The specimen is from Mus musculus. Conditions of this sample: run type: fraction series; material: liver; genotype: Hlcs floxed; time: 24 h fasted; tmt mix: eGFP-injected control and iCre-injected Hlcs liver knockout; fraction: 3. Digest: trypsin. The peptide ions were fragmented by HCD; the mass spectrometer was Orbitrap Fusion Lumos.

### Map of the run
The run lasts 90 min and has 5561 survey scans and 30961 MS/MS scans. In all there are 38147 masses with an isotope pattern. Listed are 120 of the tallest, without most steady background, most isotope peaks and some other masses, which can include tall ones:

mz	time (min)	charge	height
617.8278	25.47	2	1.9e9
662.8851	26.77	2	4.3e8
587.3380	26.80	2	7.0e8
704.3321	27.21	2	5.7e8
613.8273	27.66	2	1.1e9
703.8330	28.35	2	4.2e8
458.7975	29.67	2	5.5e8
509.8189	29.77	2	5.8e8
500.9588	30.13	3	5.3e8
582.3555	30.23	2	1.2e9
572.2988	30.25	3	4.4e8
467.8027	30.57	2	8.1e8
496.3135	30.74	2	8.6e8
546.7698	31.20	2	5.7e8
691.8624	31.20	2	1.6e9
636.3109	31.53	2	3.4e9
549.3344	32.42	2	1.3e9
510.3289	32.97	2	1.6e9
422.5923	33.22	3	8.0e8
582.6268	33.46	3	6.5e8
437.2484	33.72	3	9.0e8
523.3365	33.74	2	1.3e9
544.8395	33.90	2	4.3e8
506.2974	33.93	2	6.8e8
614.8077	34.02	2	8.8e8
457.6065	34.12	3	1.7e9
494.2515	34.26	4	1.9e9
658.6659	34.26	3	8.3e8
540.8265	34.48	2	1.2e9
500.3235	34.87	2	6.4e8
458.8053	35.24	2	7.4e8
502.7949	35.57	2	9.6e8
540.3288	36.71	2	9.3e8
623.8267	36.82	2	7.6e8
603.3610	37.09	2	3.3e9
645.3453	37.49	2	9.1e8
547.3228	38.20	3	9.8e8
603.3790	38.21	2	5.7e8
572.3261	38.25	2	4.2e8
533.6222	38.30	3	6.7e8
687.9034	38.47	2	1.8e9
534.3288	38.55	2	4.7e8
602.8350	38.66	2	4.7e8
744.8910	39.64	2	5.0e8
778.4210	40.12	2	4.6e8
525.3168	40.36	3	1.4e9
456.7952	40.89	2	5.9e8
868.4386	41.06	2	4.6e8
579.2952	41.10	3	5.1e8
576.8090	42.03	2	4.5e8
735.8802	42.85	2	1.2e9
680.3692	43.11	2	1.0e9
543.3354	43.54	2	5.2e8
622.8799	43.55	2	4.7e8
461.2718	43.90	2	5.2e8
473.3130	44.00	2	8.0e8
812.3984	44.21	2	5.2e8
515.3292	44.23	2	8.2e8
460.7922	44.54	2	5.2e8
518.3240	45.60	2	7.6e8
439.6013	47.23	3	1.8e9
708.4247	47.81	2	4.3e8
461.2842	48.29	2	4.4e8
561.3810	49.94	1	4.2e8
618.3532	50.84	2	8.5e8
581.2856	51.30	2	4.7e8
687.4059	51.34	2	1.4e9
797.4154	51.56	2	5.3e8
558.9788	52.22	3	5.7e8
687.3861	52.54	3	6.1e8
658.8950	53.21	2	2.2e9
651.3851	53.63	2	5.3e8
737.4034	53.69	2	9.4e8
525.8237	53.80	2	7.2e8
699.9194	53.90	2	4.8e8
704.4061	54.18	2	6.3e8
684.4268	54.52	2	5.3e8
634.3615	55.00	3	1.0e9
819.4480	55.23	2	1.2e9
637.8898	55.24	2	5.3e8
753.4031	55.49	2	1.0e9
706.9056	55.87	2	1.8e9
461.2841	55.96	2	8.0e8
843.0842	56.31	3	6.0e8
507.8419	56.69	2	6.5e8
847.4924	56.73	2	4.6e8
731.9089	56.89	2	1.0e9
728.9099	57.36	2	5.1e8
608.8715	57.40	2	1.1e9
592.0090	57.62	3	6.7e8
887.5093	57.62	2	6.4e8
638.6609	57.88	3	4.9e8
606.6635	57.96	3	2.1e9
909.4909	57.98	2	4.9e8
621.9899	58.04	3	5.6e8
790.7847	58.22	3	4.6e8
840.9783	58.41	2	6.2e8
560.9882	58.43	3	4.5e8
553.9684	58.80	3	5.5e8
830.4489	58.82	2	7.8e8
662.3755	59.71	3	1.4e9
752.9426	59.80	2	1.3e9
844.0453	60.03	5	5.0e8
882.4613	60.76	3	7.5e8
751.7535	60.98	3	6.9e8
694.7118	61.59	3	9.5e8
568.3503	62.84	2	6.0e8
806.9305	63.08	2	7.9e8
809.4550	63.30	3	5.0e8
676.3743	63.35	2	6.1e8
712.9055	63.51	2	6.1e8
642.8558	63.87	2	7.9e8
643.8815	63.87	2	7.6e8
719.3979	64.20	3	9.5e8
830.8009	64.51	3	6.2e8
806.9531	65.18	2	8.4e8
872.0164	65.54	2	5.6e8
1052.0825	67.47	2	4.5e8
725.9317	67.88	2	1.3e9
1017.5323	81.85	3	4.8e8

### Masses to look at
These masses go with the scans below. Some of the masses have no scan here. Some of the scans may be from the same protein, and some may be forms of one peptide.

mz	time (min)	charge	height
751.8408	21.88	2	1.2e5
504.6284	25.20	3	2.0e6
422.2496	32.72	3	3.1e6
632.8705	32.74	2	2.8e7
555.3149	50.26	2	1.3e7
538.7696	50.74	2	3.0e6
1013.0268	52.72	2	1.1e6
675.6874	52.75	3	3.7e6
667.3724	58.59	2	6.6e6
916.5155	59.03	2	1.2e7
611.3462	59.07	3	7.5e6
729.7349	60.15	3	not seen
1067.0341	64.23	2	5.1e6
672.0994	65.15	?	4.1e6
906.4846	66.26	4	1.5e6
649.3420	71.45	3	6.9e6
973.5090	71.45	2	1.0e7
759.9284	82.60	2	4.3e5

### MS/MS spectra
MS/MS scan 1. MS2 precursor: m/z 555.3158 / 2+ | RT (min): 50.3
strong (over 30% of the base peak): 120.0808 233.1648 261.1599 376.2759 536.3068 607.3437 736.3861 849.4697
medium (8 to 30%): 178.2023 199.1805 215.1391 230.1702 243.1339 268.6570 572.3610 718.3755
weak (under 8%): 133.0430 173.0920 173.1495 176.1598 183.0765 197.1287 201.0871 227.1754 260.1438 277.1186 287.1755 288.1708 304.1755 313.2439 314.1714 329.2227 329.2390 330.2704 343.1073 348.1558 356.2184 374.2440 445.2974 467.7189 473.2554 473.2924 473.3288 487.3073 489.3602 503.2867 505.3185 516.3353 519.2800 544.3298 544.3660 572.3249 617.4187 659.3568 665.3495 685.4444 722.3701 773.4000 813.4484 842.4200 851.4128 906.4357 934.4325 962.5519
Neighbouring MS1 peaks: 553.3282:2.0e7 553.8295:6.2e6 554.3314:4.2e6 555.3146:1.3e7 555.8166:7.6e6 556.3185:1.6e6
Annotated peaks: 376.2759 -> y1, 536.3068 -> y2, 607.3437 -> y3, 736.3861 -> y4, 849.4697 -> y5, 962.5519 -> y6, 261.1599 -> b2, 374.2440 -> b3, 503.2867 -> b4, 519.2800 -> y2-NH3, 718.3755 -> y4-H2O, 233.1648 -> a2, 173.0920 -> EA-CO internal, 183.0765 -> EA-H2O internal, 199.1805 -> LI-CO internal, 201.0871 -> EA internal, 215.1391 -> IE-CO internal, 227.1754 -> LI internal, 243.1339 -> IE internal, 314.1714 -> IEA internal, 356.2184 -> LIE internal, 120.0808 -> imm. F, 133.0430 -> imm. C(cam), 230.1702 -> whole tag
Best match: FLIEAC[Carbamidomethyl]K[TMT6plex] - very high, 98%
Protein: Glutaminase liver isoform, mitochondrial (Gls2, Q571F8) (or a close relative)

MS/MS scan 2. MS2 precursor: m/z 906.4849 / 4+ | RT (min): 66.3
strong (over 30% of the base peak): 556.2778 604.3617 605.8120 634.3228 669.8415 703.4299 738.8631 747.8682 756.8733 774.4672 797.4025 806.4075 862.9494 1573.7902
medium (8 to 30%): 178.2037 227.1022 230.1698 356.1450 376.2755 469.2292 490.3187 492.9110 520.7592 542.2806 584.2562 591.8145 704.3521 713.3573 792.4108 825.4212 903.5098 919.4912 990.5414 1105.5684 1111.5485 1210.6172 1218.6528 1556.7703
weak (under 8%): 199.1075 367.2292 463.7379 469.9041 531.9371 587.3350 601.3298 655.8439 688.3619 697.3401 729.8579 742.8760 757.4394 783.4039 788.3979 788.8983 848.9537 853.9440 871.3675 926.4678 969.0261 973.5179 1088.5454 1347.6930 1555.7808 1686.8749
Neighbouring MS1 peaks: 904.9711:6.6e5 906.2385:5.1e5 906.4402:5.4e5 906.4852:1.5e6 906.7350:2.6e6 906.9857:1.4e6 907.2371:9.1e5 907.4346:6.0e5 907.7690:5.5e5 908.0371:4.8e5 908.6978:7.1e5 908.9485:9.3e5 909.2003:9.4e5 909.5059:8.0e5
Annotated peaks: 376.2755 -> y1, 490.3187 -> y2, 604.3617 -> y3, 703.4299 -> y4, 774.4672 -> y5, 903.5098 -> y6, 990.5414 -> y7, 1105.5684 -> y8, 1218.6528 -> y9, 1347.6930 -> y10, 1573.7902 -> y12, 1686.8749 -> y13, 367.2292 -> b1, 601.3298 -> b3, 688.3619 -> b4, 825.4212 -> b5, 926.4678 -> b6, 463.7379 -> b6++, 520.7592 -> b8++, 1111.5485 -> b9, 556.2778 -> b9++, 1210.6172 -> b10, 605.8120 -> b10++, 634.3228 -> b11++, 669.8415 -> b12++, 713.3573 -> b13++, 756.8733 -> b14++, 806.4075 -> b15++, 862.9494 -> b16++, 919.4912 -> b17++, 969.0261 -> b18++, 587.3350 -> y3-NH3, 757.4394 -> y5-NH3, 973.5179 -> y7-NH3, 1088.5454 -> y8-NH3, 1555.7808 -> y12-H2O, 1556.7703 -> y12-NH3, 704.3521 -> b13-H2O++, 747.8682 -> b14-H2O++, 797.4025 -> b15-H2O++, 853.9440 -> b16-H2O++, 199.1075 -> PE-CO internal, 227.1022 -> PE internal, 356.1450 -> PEE internal, 469.2292 -> LPEE internal, 584.2562 -> PEELD internal, 230.1698 -> whole tag
Best match: [TMT6plex]-HYASHTGGAVGASSVLLVLPEELDSEAVNNK[TMT6plex] - very high, 99%
Protein: Serine beta-lactamase-like protein LACTB, mitochondrial (Lactb, Q9EP89)

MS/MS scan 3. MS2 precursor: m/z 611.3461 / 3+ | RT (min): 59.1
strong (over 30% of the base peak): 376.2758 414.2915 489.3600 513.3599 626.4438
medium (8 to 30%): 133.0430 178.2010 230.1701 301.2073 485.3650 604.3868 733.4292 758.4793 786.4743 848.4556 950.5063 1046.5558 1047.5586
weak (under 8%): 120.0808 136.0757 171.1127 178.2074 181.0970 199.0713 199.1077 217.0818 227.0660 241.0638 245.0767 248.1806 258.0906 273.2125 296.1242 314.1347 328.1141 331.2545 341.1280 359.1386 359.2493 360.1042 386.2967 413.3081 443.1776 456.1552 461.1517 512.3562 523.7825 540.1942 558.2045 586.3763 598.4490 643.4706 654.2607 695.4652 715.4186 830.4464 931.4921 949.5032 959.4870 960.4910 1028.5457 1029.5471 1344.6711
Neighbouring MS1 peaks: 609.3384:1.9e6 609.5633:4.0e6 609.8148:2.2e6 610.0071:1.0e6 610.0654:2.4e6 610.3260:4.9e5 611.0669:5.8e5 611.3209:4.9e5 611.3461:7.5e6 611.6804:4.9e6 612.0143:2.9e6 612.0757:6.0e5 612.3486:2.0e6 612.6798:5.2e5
Annotated peaks: 376.2758 -> y1, 489.3600 -> y2, 604.3868 -> y3, 733.4292 -> y4, 848.4556 -> y5, 949.5032 -> y6, 1046.5558 -> y7, 523.7825 -> y7++, 301.2073 -> b1, 414.2915 -> b2, 513.3599 -> b3, 626.4438 -> b4, 786.4743 -> b5, 359.2493 -> y1-NH3, 586.3763 -> y3-H2O, 715.4186 -> y4-H2O, 830.4464 -> y5-H2O, 931.4921 -> y6-H2O, 1028.5457 -> y7-H2O, 273.2125 -> a1, 386.2967 -> a2, 485.3650 -> a3, 598.4490 -> a4, 758.4793 -> a5, 171.1127 -> PT-CO internal, 181.0970 -> PT-H2O internal, 199.0713 -> TD-H2O internal, 199.1077 -> PT internal, 217.0818 -> TD internal, 227.0660 -> DE-H2O internal, 245.0767 -> DE internal, 258.0906 -> C[Carbamidomethyl]P internal, 296.1242 -> PTD-H2O internal, 314.1347 -> PTD internal, 341.1280 -> C[Carbamidomethyl]PT-H2O internal, 359.1386 -> C[Carbamidomethyl]PT internal, 360.1042 -> DED internal, 443.1776 -> PTDE internal, 461.1517 -> TDED internal, 558.2045 -> PTDED internal, 133.0430 -> imm. C(cam), 230.1701 -> whole tag, 950.5063 -> y6 isotope, 1029.5471 -> y7-H2O isotope, 1047.5586 -> y7 isotope
Best match: [TMT6plex]-AIVIC[Carbamidomethyl]PTDEDLK[TMT6plex] - very high, 99%
Protein: Heterogeneous nuclear ribonucleoprotein U-like protein 1 (Hnrnpul1, Q8VDM6)

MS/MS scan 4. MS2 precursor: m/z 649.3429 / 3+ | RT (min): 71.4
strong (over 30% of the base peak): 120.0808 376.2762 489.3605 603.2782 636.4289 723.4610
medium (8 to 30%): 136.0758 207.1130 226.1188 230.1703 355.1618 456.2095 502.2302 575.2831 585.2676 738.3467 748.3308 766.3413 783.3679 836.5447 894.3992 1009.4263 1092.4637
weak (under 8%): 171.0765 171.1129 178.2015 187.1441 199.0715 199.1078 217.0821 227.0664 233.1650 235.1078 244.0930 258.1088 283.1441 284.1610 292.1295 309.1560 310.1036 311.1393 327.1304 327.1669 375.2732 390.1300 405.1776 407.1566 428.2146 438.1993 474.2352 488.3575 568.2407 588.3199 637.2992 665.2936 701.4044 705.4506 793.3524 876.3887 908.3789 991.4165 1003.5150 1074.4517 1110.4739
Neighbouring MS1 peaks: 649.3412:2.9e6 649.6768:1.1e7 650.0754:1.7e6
Annotated peaks: 376.2762 -> y1, 489.3605 -> y2, 636.4289 -> y3, 723.4610 -> y4, 836.5447 -> y5, 199.1078 -> b2, 327.1669 -> b3, 456.2095 -> b4, 603.2782 -> b5, 766.3413 -> b6, 894.3992 -> b7, 1009.4263 -> b8, 1110.4739 -> b9, 705.4506 -> y4-H2O, 309.1560 -> b3-H2O, 438.1993 -> b4-H2O, 585.2676 -> b5-H2O, 748.3308 -> b6-H2O, 876.3887 -> b7-H2O, 991.4165 -> b8-H2O, 1092.4637 -> b9-H2O, 171.1129 -> a2, 428.2146 -> a4, 575.2831 -> a5, 738.3467 -> a6, 199.0715 -> DT-H2O internal, 207.1130 -> SF-CO internal, 217.0821 -> DT internal, 226.1188 -> PQ internal, 235.1078 -> SF internal, 244.0930 -> QD internal, 258.1088 -> QE internal, 283.1441 -> FY-CO internal, 292.1295 -> YQ internal, 311.1393 -> FY internal, 355.1618 -> PQE internal, 405.1776 -> QEF internal, 407.1566 -> YQD internal, 502.2302 -> PQEF internal, 568.2407 -> QEFY internal, 665.2936 -> PQEFY internal, 793.3524 -> PQEFYQ internal, 120.0808 -> imm. F, 136.0758 -> imm. Y, 230.1703 -> whole tag
Best match: TPQEFYQDTLSFLK[TMT6plex] - very high, 99%
Protein: Tyrosine aminotransferase (Tat, Q8QZR1)

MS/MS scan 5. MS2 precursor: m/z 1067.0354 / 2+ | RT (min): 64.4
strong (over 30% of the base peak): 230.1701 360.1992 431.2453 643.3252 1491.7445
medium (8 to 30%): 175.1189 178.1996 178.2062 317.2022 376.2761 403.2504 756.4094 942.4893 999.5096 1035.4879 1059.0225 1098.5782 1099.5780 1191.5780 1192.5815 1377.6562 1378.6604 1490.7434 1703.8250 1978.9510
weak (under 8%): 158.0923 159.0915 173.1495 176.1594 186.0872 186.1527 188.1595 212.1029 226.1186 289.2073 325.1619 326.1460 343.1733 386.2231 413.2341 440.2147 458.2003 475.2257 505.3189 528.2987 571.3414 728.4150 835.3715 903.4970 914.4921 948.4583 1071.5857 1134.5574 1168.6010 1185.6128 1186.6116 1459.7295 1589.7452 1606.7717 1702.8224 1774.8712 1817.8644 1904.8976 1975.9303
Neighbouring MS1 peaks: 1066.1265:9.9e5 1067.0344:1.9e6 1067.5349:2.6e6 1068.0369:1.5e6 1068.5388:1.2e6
Annotated peaks: 175.1189 -> y1, 360.1992 -> y3, 475.2257 -> y4, 835.3715 -> y7, 948.4583 -> y8, 1035.4879 -> y9, 1134.5574 -> y10, 1191.5780 -> y11, 1377.6562 -> y12, 1490.7434 -> y13, 1702.8224 -> y15, 317.2022 -> b1, 431.2453 -> b2, 528.2987 -> b3, 643.3252 -> b4, 756.4094 -> b5, 942.4893 -> b6, 999.5096 -> b7, 1098.5782 -> b8, 1185.6128 -> b9, 158.0923 -> y1-NH3, 343.1733 -> y3-NH3, 458.2003 -> y4-NH3, 413.2341 -> b2-H2O, 289.2073 -> a1, 403.2504 -> a2, 728.4150 -> a5, 914.4921 -> a6, 186.0872 -> GQ internal, 212.1029 -> NP internal, 440.2147 -> NPDL internal, 159.0915 -> imm. W, 230.1701 -> whole tag, 1099.5780 -> b8 isotope, 1186.6116 -> b9 isotope, 1192.5815 -> y11 isotope
Best match: [TMT6plex]-SNPDLWGVSLC[Carbamidomethyl]TVDGQR - very high, 99%
Protein: Glutaminase liver isoform, mitochondrial (Gls2, Q571F8)

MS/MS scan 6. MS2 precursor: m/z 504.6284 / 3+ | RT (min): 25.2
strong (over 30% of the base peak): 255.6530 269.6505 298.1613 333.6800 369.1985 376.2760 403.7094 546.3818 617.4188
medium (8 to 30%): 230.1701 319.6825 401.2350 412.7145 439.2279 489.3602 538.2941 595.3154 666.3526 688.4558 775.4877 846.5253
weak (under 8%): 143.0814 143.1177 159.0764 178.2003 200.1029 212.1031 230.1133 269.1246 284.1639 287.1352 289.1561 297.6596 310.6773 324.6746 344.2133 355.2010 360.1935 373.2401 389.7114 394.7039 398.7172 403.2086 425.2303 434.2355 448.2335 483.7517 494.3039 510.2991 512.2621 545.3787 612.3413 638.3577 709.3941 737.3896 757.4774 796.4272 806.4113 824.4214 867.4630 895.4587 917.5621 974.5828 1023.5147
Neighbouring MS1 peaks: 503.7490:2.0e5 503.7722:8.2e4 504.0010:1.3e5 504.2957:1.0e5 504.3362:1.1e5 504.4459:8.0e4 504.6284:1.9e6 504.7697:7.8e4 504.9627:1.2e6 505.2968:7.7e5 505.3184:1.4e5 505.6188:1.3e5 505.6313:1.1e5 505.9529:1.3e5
Annotated peaks: 376.2760 -> y1, 489.3602 -> y2, 546.3818 -> y3, 617.4188 -> y4, 688.4558 -> y5, 775.4877 -> y6, 846.5253 -> y7, 917.5621 -> y8, 974.5828 -> y9, 344.2133 -> b1, 401.2350 -> b2, 538.2941 -> b3, 269.6505 -> b3++, 595.3154 -> b4, 298.1613 -> b4++, 666.3526 -> b5, 333.6800 -> b5++, 737.3896 -> b6, 369.1985 -> b6++, 824.4214 -> b7, 412.7145 -> b7++, 895.4587 -> b8, 448.2335 -> b8++, 483.7517 -> b9++, 1023.5147 -> b10, 512.2621 -> b10++, 757.4774 -> y6-H2O, 289.1561 -> b4-H2O++, 324.6746 -> b5-H2O++, 360.1935 -> b6-H2O++, 806.4113 -> b7-H2O, 403.7094 -> b7-H2O++, 439.2279 -> b8-H2O++, 373.2401 -> a2, 510.2991 -> a3, 638.3577 -> a5, 709.3941 -> a6, 796.4272 -> a7, 867.4630 -> a8, 143.0814 -> AA internal, 159.0764 -> AS internal, 200.1029 -> GAA internal, 212.1031 -> AAS-H2O internal, 230.1133 -> AAS internal, 287.1352 -> GAAS internal, 230.1701 -> whole tag
Best match: [TMT6plex]-NGHGAASAAGLK[TMT6plex] - very high, 99%
Protein: Ethanolamine-phosphate cytidylyltransferase (Pcyt2, Q922E4)

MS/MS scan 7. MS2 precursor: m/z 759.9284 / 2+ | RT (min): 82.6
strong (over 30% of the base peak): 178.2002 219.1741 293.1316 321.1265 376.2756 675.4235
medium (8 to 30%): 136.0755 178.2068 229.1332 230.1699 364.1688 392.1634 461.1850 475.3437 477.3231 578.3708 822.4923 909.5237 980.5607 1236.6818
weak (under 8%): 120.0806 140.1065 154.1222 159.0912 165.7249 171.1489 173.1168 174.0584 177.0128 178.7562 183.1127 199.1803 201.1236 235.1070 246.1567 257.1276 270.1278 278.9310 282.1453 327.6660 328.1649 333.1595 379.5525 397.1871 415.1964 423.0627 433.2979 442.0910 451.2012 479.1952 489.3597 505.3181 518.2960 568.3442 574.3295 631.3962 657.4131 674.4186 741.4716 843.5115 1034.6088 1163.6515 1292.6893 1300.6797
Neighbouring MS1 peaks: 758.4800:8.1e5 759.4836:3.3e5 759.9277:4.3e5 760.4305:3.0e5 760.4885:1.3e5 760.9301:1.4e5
Annotated peaks: no assignments
Best match: unidentified

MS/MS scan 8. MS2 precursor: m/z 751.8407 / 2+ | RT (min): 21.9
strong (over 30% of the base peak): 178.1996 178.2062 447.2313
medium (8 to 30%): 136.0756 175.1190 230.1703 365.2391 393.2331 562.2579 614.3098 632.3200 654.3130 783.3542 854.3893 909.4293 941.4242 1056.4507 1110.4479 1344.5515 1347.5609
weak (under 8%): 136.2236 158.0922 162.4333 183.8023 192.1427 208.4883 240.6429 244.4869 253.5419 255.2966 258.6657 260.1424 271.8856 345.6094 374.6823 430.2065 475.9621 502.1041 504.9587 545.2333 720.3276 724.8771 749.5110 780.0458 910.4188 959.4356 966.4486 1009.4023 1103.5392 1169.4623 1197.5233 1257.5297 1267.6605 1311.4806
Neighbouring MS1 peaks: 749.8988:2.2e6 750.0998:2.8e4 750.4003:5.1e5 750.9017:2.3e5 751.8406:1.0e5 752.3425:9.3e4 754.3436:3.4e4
Annotated peaks: 175.1190 -> y1, 447.2313 -> y5, 562.2579 -> y6, 720.3276 -> y8, 1009.4023 -> y10, 1110.4479 -> y11, 393.2331 -> b1, 654.3130 -> b3, 783.3542 -> b4, 854.3893 -> b5, 941.4242 -> b6, 1056.4507 -> b7, 1257.5297 -> b10, 158.0922 -> y1-NH3, 430.2065 -> y5-NH3, 545.2333 -> y6-NH3, 365.2391 -> a1, 136.0756 -> imm. Y, 230.1703 -> whole tag
Best match: [TMT6plex]-YTC[Carbamidomethyl]EASN[Deamidated]GSGAR - very high, 99%
Protein: Myosin light chain kinase, smooth muscle (Mylk, Q6PDN3)

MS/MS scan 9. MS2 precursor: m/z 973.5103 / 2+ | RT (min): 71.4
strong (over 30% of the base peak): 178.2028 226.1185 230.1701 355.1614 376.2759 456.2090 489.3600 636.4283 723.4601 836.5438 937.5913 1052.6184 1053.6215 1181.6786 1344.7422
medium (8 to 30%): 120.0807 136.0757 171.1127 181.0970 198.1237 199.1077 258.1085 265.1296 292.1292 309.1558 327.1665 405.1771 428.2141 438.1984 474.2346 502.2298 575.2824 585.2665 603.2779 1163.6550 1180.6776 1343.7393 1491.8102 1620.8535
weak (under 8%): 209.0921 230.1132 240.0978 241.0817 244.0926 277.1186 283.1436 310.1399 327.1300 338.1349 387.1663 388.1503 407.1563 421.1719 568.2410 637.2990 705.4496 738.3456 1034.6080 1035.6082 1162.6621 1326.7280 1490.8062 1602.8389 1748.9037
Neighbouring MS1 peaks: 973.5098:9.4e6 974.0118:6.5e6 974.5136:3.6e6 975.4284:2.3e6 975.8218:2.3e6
Same neutral mass as scan 4, in a different charge state and at about the same time. The peaks in common include that scan's b3, b4, b5, y1, y2, y3, y4 and y5.
Annotated peaks: 376.2759 -> y1, 489.3600 -> y2, 636.4283 -> y3, 723.4601 -> y4, 836.5438 -> y5, 937.5913 -> y6, 1052.6184 -> y7, 1180.6776 -> y8, 1343.7393 -> y9, 1490.8062 -> y10, 199.1077 -> b2, 327.1665 -> b3, 456.2090 -> b4, 603.2779 -> b5, 705.4496 -> y4-H2O, 1034.6080 -> y7-H2O, 1162.6621 -> y8-H2O, 1163.6550 -> y8-NH3, 1602.8389 -> y11-NH3, 181.0970 -> b2-H2O, 309.1558 -> b3-H2O, 310.1399 -> b3-NH3, 438.1984 -> b4-H2O, 585.2665 -> b5-H2O, 171.1127 -> a2, 428.2141 -> a4, 575.2824 -> a5, 198.1237 -> PQ-CO internal, 226.1185 -> PQ internal, 230.1132 -> QE-CO internal, 240.0978 -> QE-H2O internal, 244.0926 -> QD internal, 258.1085 -> QE internal, 277.1186 -> EF internal, 292.1292 -> YQ internal, 355.1614 -> PQE internal, 387.1663 -> QEF-H2O internal, 405.1771 -> QEF internal, 407.1563 -> YQD internal, 502.2298 -> PQEF internal, 568.2410 -> QEFY internal, 120.0807 -> imm. F, 136.0757 -> imm. Y, 230.1701 -> whole tag, 1035.6082 -> y7-H2O isotope, 1053.6215 -> y7 isotope, 1181.6786 -> y8 isotope
Best match: TPQEFYQDTLSFLK[TMT6plex] - very high, 99%
Protein: Tyrosine aminotransferase (Tat, Q8QZR1)

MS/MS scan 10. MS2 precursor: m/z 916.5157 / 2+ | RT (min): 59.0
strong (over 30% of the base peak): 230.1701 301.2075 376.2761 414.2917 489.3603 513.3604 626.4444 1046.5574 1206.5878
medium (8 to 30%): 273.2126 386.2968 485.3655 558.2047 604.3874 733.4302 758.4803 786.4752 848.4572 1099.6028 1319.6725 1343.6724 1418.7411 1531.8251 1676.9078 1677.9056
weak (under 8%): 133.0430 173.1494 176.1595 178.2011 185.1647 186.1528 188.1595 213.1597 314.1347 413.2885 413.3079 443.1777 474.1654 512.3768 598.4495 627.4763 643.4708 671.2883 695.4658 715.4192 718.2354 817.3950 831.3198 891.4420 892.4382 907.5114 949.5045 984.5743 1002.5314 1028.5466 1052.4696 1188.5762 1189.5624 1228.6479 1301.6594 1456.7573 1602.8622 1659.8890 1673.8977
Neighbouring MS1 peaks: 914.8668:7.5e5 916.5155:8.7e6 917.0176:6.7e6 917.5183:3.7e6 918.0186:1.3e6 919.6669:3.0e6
The same neutral mass as scan 3, in a different charge state and at about the same time. Shared peaks include scan 3's b5, y1, y2, y3, y4, y5, y6 and y7.
Annotated peaks: 376.2761 -> y1, 489.3603 -> y2, 604.3874 -> y3, 733.4302 -> y4, 848.4572 -> y5, 949.5045 -> y6, 1046.5574 -> y7, 1206.5878 -> y8, 1319.6725 -> y9, 1418.7411 -> y10, 1531.8251 -> y11, 301.2075 -> b1, 414.2917 -> b2, 513.3604 -> b3, 626.4444 -> b4, 786.4752 -> b5, 984.5743 -> b7, 1099.6028 -> b8, 1228.6479 -> b9, 1343.6724 -> b10, 1456.7573 -> b11, 715.4192 -> y4-H2O, 1028.5466 -> y7-H2O, 1188.5762 -> y8-H2O, 1189.5624 -> y8-NH3, 1301.6594 -> y9-H2O, 273.2126 -> a1, 386.2968 -> a2, 485.3655 -> a3, 598.4495 -> a4, 758.4803 -> a5, 907.5114 -> precursor-H2O++, 185.1647 -> IV-CO internal, 213.1597 -> IV internal, 314.1347 -> PTD internal, 443.1777 -> PTDE internal, 474.1654 -> C[Carbamidomethyl]PTD internal, 558.2047 -> PTDED internal, 671.2883 -> PTDEDL internal, 133.0430 -> imm. C(cam), 230.1701 -> whole tag
Best match: [TMT6plex]-AIVIC[Carbamidomethyl]PTDEDLK[TMT6plex] - very high, 99%
Protein: Heterogeneous nuclear ribonucleoprotein U-like protein 1 (Hnrnpul1, Q8VDM6)

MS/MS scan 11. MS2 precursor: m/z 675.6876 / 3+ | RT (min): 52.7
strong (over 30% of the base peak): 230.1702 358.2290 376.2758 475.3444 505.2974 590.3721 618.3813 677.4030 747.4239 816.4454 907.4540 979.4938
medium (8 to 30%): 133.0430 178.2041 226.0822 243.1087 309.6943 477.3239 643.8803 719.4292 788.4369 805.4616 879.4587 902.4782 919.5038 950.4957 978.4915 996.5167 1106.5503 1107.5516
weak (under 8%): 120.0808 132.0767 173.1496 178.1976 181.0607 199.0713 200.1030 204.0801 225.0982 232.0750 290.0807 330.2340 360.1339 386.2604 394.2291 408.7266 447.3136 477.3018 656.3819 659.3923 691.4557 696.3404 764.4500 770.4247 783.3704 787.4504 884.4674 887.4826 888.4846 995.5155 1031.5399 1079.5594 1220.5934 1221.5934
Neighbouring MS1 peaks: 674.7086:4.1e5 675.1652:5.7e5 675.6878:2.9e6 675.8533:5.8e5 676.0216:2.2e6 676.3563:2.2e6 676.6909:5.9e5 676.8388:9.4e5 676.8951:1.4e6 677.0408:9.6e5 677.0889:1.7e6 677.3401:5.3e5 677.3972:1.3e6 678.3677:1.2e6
Annotated peaks: 376.2758 -> y1, 475.3444 -> y2, 590.3721 -> y3, 677.4030 -> y4, 805.4616 -> y5, 919.5038 -> y6, 358.2290 -> b1, 505.2974 -> b2, 618.3813 -> b3, 747.4239 -> b4, 907.4540 -> b5, 978.4915 -> b6, 1106.5503 -> b7, 1220.5934 -> b8, 659.3923 -> y4-H2O, 787.4504 -> y5-H2O, 788.4369 -> y5-NH3, 394.2291 -> y5-H2O++, 902.4782 -> y6-NH3, 330.2340 -> a1, 477.3018 -> a2, 719.4292 -> a4, 879.4587 -> a5, 950.4957 -> a6, 200.1030 -> AQ internal, 204.0801 -> C[Carbamidomethyl]A-CO internal, 232.0750 -> C[Carbamidomethyl]A internal, 243.1087 -> QN internal, 290.0807 -> EC[Carbamidomethyl] internal, 360.1339 -> C[Carbamidomethyl]AQ internal, 120.0808 -> imm. F, 133.0430 -> imm. C(cam), 230.1702 -> whole tag, 979.4938 -> b6 isotope, 1107.5516 -> b7 isotope
Best match: [TMT6plex]-QFLEC[Carbamidomethyl]AQNQSDVK[TMT6plex] - very high, 99%
Protein: Coiled-coil-helix-coiled-coil-helix domain-containing protein 2 (Chchd2, Q9D1L0)

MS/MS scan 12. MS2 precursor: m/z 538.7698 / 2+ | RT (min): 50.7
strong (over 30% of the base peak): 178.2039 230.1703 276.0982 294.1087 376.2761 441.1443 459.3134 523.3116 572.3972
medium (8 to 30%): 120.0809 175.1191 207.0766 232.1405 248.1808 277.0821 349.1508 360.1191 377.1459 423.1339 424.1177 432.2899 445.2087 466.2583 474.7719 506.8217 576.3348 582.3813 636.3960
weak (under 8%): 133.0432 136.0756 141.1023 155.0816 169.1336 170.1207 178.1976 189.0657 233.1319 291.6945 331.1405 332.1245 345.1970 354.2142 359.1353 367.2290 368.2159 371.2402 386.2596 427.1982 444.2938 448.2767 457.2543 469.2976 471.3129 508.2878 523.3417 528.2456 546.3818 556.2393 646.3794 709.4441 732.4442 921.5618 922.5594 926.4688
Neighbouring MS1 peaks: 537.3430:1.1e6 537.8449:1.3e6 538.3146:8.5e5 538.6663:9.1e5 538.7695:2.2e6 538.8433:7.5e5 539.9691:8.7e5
Annotated peaks: no assignments
Best match: not identified

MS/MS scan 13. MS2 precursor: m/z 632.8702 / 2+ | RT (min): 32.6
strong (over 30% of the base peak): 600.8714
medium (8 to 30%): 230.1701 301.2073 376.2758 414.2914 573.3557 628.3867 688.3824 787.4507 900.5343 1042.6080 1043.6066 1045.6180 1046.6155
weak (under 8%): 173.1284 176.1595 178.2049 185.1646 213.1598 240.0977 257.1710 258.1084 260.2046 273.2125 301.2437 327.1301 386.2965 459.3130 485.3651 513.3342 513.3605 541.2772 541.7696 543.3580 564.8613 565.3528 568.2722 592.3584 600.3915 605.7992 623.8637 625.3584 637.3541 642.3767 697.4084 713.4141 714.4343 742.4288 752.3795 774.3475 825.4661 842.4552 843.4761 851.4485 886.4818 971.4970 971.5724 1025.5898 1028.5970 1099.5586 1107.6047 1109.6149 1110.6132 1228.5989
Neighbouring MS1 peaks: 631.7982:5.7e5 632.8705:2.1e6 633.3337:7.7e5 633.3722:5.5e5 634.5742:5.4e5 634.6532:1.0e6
Annotated peaks: 376.2758 -> y1, 637.3541 -> y3, 752.3795 -> y4, 851.4485 -> y5, 301.2073 -> b1, 414.2914 -> b2, 513.3605 -> b3, 628.3867 -> b4, 742.4288 -> b5, 459.3130 -> y2-CH4SO, 573.3557 -> y3-CH4SO, 688.3824 -> y4-CH4SO, 787.4507 -> y5-CH4SO, 900.5343 -> y6-CH4SO, 825.4661 -> b6-CH4SO, 273.2125 -> a1, 386.2965 -> a2, 485.3651 -> a3, 600.3915 -> a4, 714.4343 -> a5, 600.8714 -> precursor-CH4SO++, 623.8637 -> precursor-H2O++, 230.1701 -> whole tag
Best match: [TMT6plex]-AIVDNM[Oxidation]K[TMT6plex] - very high, 99%
Protein: Tyrosine aminotransferase (Tat, Q8QZR1)

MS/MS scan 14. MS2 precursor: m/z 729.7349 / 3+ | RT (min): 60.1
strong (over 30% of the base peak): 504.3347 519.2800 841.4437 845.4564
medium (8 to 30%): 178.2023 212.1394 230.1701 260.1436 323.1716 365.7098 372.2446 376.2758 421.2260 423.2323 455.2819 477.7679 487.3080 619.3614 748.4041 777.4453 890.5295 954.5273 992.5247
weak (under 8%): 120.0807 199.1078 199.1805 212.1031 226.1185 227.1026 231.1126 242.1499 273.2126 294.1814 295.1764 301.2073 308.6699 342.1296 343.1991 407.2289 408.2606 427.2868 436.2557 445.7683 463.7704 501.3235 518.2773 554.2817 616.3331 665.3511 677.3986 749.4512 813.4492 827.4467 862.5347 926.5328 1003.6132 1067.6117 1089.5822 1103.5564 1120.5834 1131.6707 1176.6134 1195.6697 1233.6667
Annotated peaks: 376.2758 -> y1, 504.3347 -> y2, 619.3614 -> y3, 748.4041 -> y4, 845.4564 -> y5, 423.2323 -> y5++, 992.5247 -> y6, 1120.5834 -> y7, 1233.6667 -> y8, 301.2073 -> b1, 372.2446 -> b2, 519.2800 -> b3, 616.3331 -> b4, 841.4437 -> b6, 954.5273 -> b7, 1067.6117 -> b8, 1195.6697 -> b9, 487.3080 -> y2-NH3, 827.4467 -> y5-H2O, 1103.5564 -> y7-NH3, 455.2819 -> b3-CH4SO, 777.4453 -> b6-CH4SO, 890.5295 -> b7-CH4SO, 1003.6132 -> b8-CH4SO, 1131.6707 -> b9-CH4SO, 273.2126 -> a1, 813.4492 -> a6, 926.5328 -> a7, 199.1078 -> PE-CO internal, 226.1185 -> PQ internal, 227.1026 -> PE internal, 242.1499 -> QI internal, 323.1716 -> PPQ internal, 342.1296 -> PED internal, 436.2557 -> PPQI internal, 677.3986 -> PPQIIQ internal, 120.0807 -> imm. F, 230.1701 -> whole tag
Best match: [TMT6plex]-AAM[Oxidation]PPQIIQFPEDQK[TMT6plex] - very high, 99%
Protein: Myosin light chain kinase, smooth muscle (Mylk, Q6PDN3)

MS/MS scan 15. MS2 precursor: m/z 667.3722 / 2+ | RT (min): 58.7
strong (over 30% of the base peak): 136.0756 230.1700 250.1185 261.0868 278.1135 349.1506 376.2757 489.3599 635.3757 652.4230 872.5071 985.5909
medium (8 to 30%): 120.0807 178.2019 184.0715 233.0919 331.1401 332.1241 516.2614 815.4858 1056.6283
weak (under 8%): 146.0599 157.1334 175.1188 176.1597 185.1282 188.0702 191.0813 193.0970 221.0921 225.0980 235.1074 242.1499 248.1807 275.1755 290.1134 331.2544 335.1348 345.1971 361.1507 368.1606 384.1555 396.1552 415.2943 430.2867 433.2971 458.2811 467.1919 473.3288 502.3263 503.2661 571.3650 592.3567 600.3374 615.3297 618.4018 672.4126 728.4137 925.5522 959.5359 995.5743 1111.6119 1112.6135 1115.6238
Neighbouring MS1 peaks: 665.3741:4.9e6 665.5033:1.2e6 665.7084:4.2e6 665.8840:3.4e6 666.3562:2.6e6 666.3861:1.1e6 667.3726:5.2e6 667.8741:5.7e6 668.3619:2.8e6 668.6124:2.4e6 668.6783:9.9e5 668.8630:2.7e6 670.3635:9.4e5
Annotated peaks: 376.2757 -> y1, 489.3599 -> y2, 652.4230 -> y3, 815.4858 -> y4, 872.5071 -> y5, 985.5909 -> y6, 1056.6283 -> y7, 278.1135 -> b2, 349.1506 -> b3, 261.0868 -> b2-NH3, 331.1401 -> b3-H2O, 332.1241 -> b3-NH3, 250.1185 -> a2, 157.1334 -> AI-CO internal, 185.1282 -> AI internal, 193.0970 -> GY-CO internal, 221.0921 -> GY internal, 235.1074 -> YA internal, 242.1499 -> AIG internal, 384.1555 -> GYY internal, 136.0756 -> imm. Y, 230.1700 -> whole tag
Best match: NYAIGYYLK[TMT6plex] - very high, 99%
Protein: Glutaminase liver isoform, mitochondrial (Gls2, Q571F8)

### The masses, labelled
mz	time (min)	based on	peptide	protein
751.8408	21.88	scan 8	[TMT6plex]-YTC[Carbamidomethyl]EASN[Deamidated]GSGAR	Mylk
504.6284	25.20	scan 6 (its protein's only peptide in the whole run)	[TMT6plex]-NGHGAASAAGLK[TMT6plex]	Pcyt2 (rests on one peptide)
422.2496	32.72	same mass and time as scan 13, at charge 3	[TMT6plex]-AIVDNM[Oxidation]K[TMT6plex]	Tat
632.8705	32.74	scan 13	[TMT6plex]-AIVDNM[Oxidation]K[TMT6plex]	Tat
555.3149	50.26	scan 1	FLIEAC[Carbamidomethyl]K[TMT6plex]	Gls2 (or a close relative)
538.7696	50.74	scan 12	unlabelled	-
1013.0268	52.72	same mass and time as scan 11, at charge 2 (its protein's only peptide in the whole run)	[TMT6plex]-QFLEC[Carbamidomethyl]AQNQSDVK[TMT6plex]	Chchd2 (rests on one peptide)
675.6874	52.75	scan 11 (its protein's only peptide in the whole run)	[TMT6plex]-QFLEC[Carbamidomethyl]AQNQSDVK[TMT6plex]	Chchd2 (rests on one peptide)
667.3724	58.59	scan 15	NYAIGYYLK[TMT6plex]	Gls2
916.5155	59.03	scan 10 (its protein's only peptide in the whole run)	[TMT6plex]-AIVIC[Carbamidomethyl]PTDEDLK[TMT6plex]	Hnrnpul1 (rests on one peptide)
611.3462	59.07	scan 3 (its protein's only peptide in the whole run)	[TMT6plex]-AIVIC[Carbamidomethyl]PTDEDLK[TMT6plex]	Hnrnpul1 (rests on one peptide)
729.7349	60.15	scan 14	[TMT6plex]-AAM[Oxidation]PPQIIQFPEDQK[TMT6plex]	Mylk
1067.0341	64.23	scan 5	[TMT6plex]-SNPDLWGVSLC[Carbamidomethyl]TVDGQR	Gls2
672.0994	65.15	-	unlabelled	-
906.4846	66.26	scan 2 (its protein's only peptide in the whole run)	[TMT6plex]-HYASHTGGAVGASSVLLVLPEELDSEAVNNK[TMT6plex]	Lactb (rests on one peptide)
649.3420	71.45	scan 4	TPQEFYQDTLSFLK[TMT6plex]	Tat
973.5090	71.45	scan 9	TPQEFYQDTLSFLK[TMT6plex]	Tat
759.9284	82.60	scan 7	unlabelled	-

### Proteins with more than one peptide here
- Scans 1, 5 and 15: 3 peptides of Glutaminase liver isoform, mitochondrial (Gls2, Q571F8). These scans cover residues 189-205, 321-329 and 537-543 of its 602 residues. 1 of the peptides could also come from a close relative.
- Scans 4, 9 and 13: 2 peptides of Tyrosine aminotransferase (Tat, Q8QZR1). These scans cover residues 58-64 and 334-347 of its 454 residues.
- Scans 8 and 14: 2 peptides of Myosin light chain kinase, smooth muscle (Mylk, Q6PDN3). These scans cover residues 104-115 and 1256-1270 of its 1941 residues.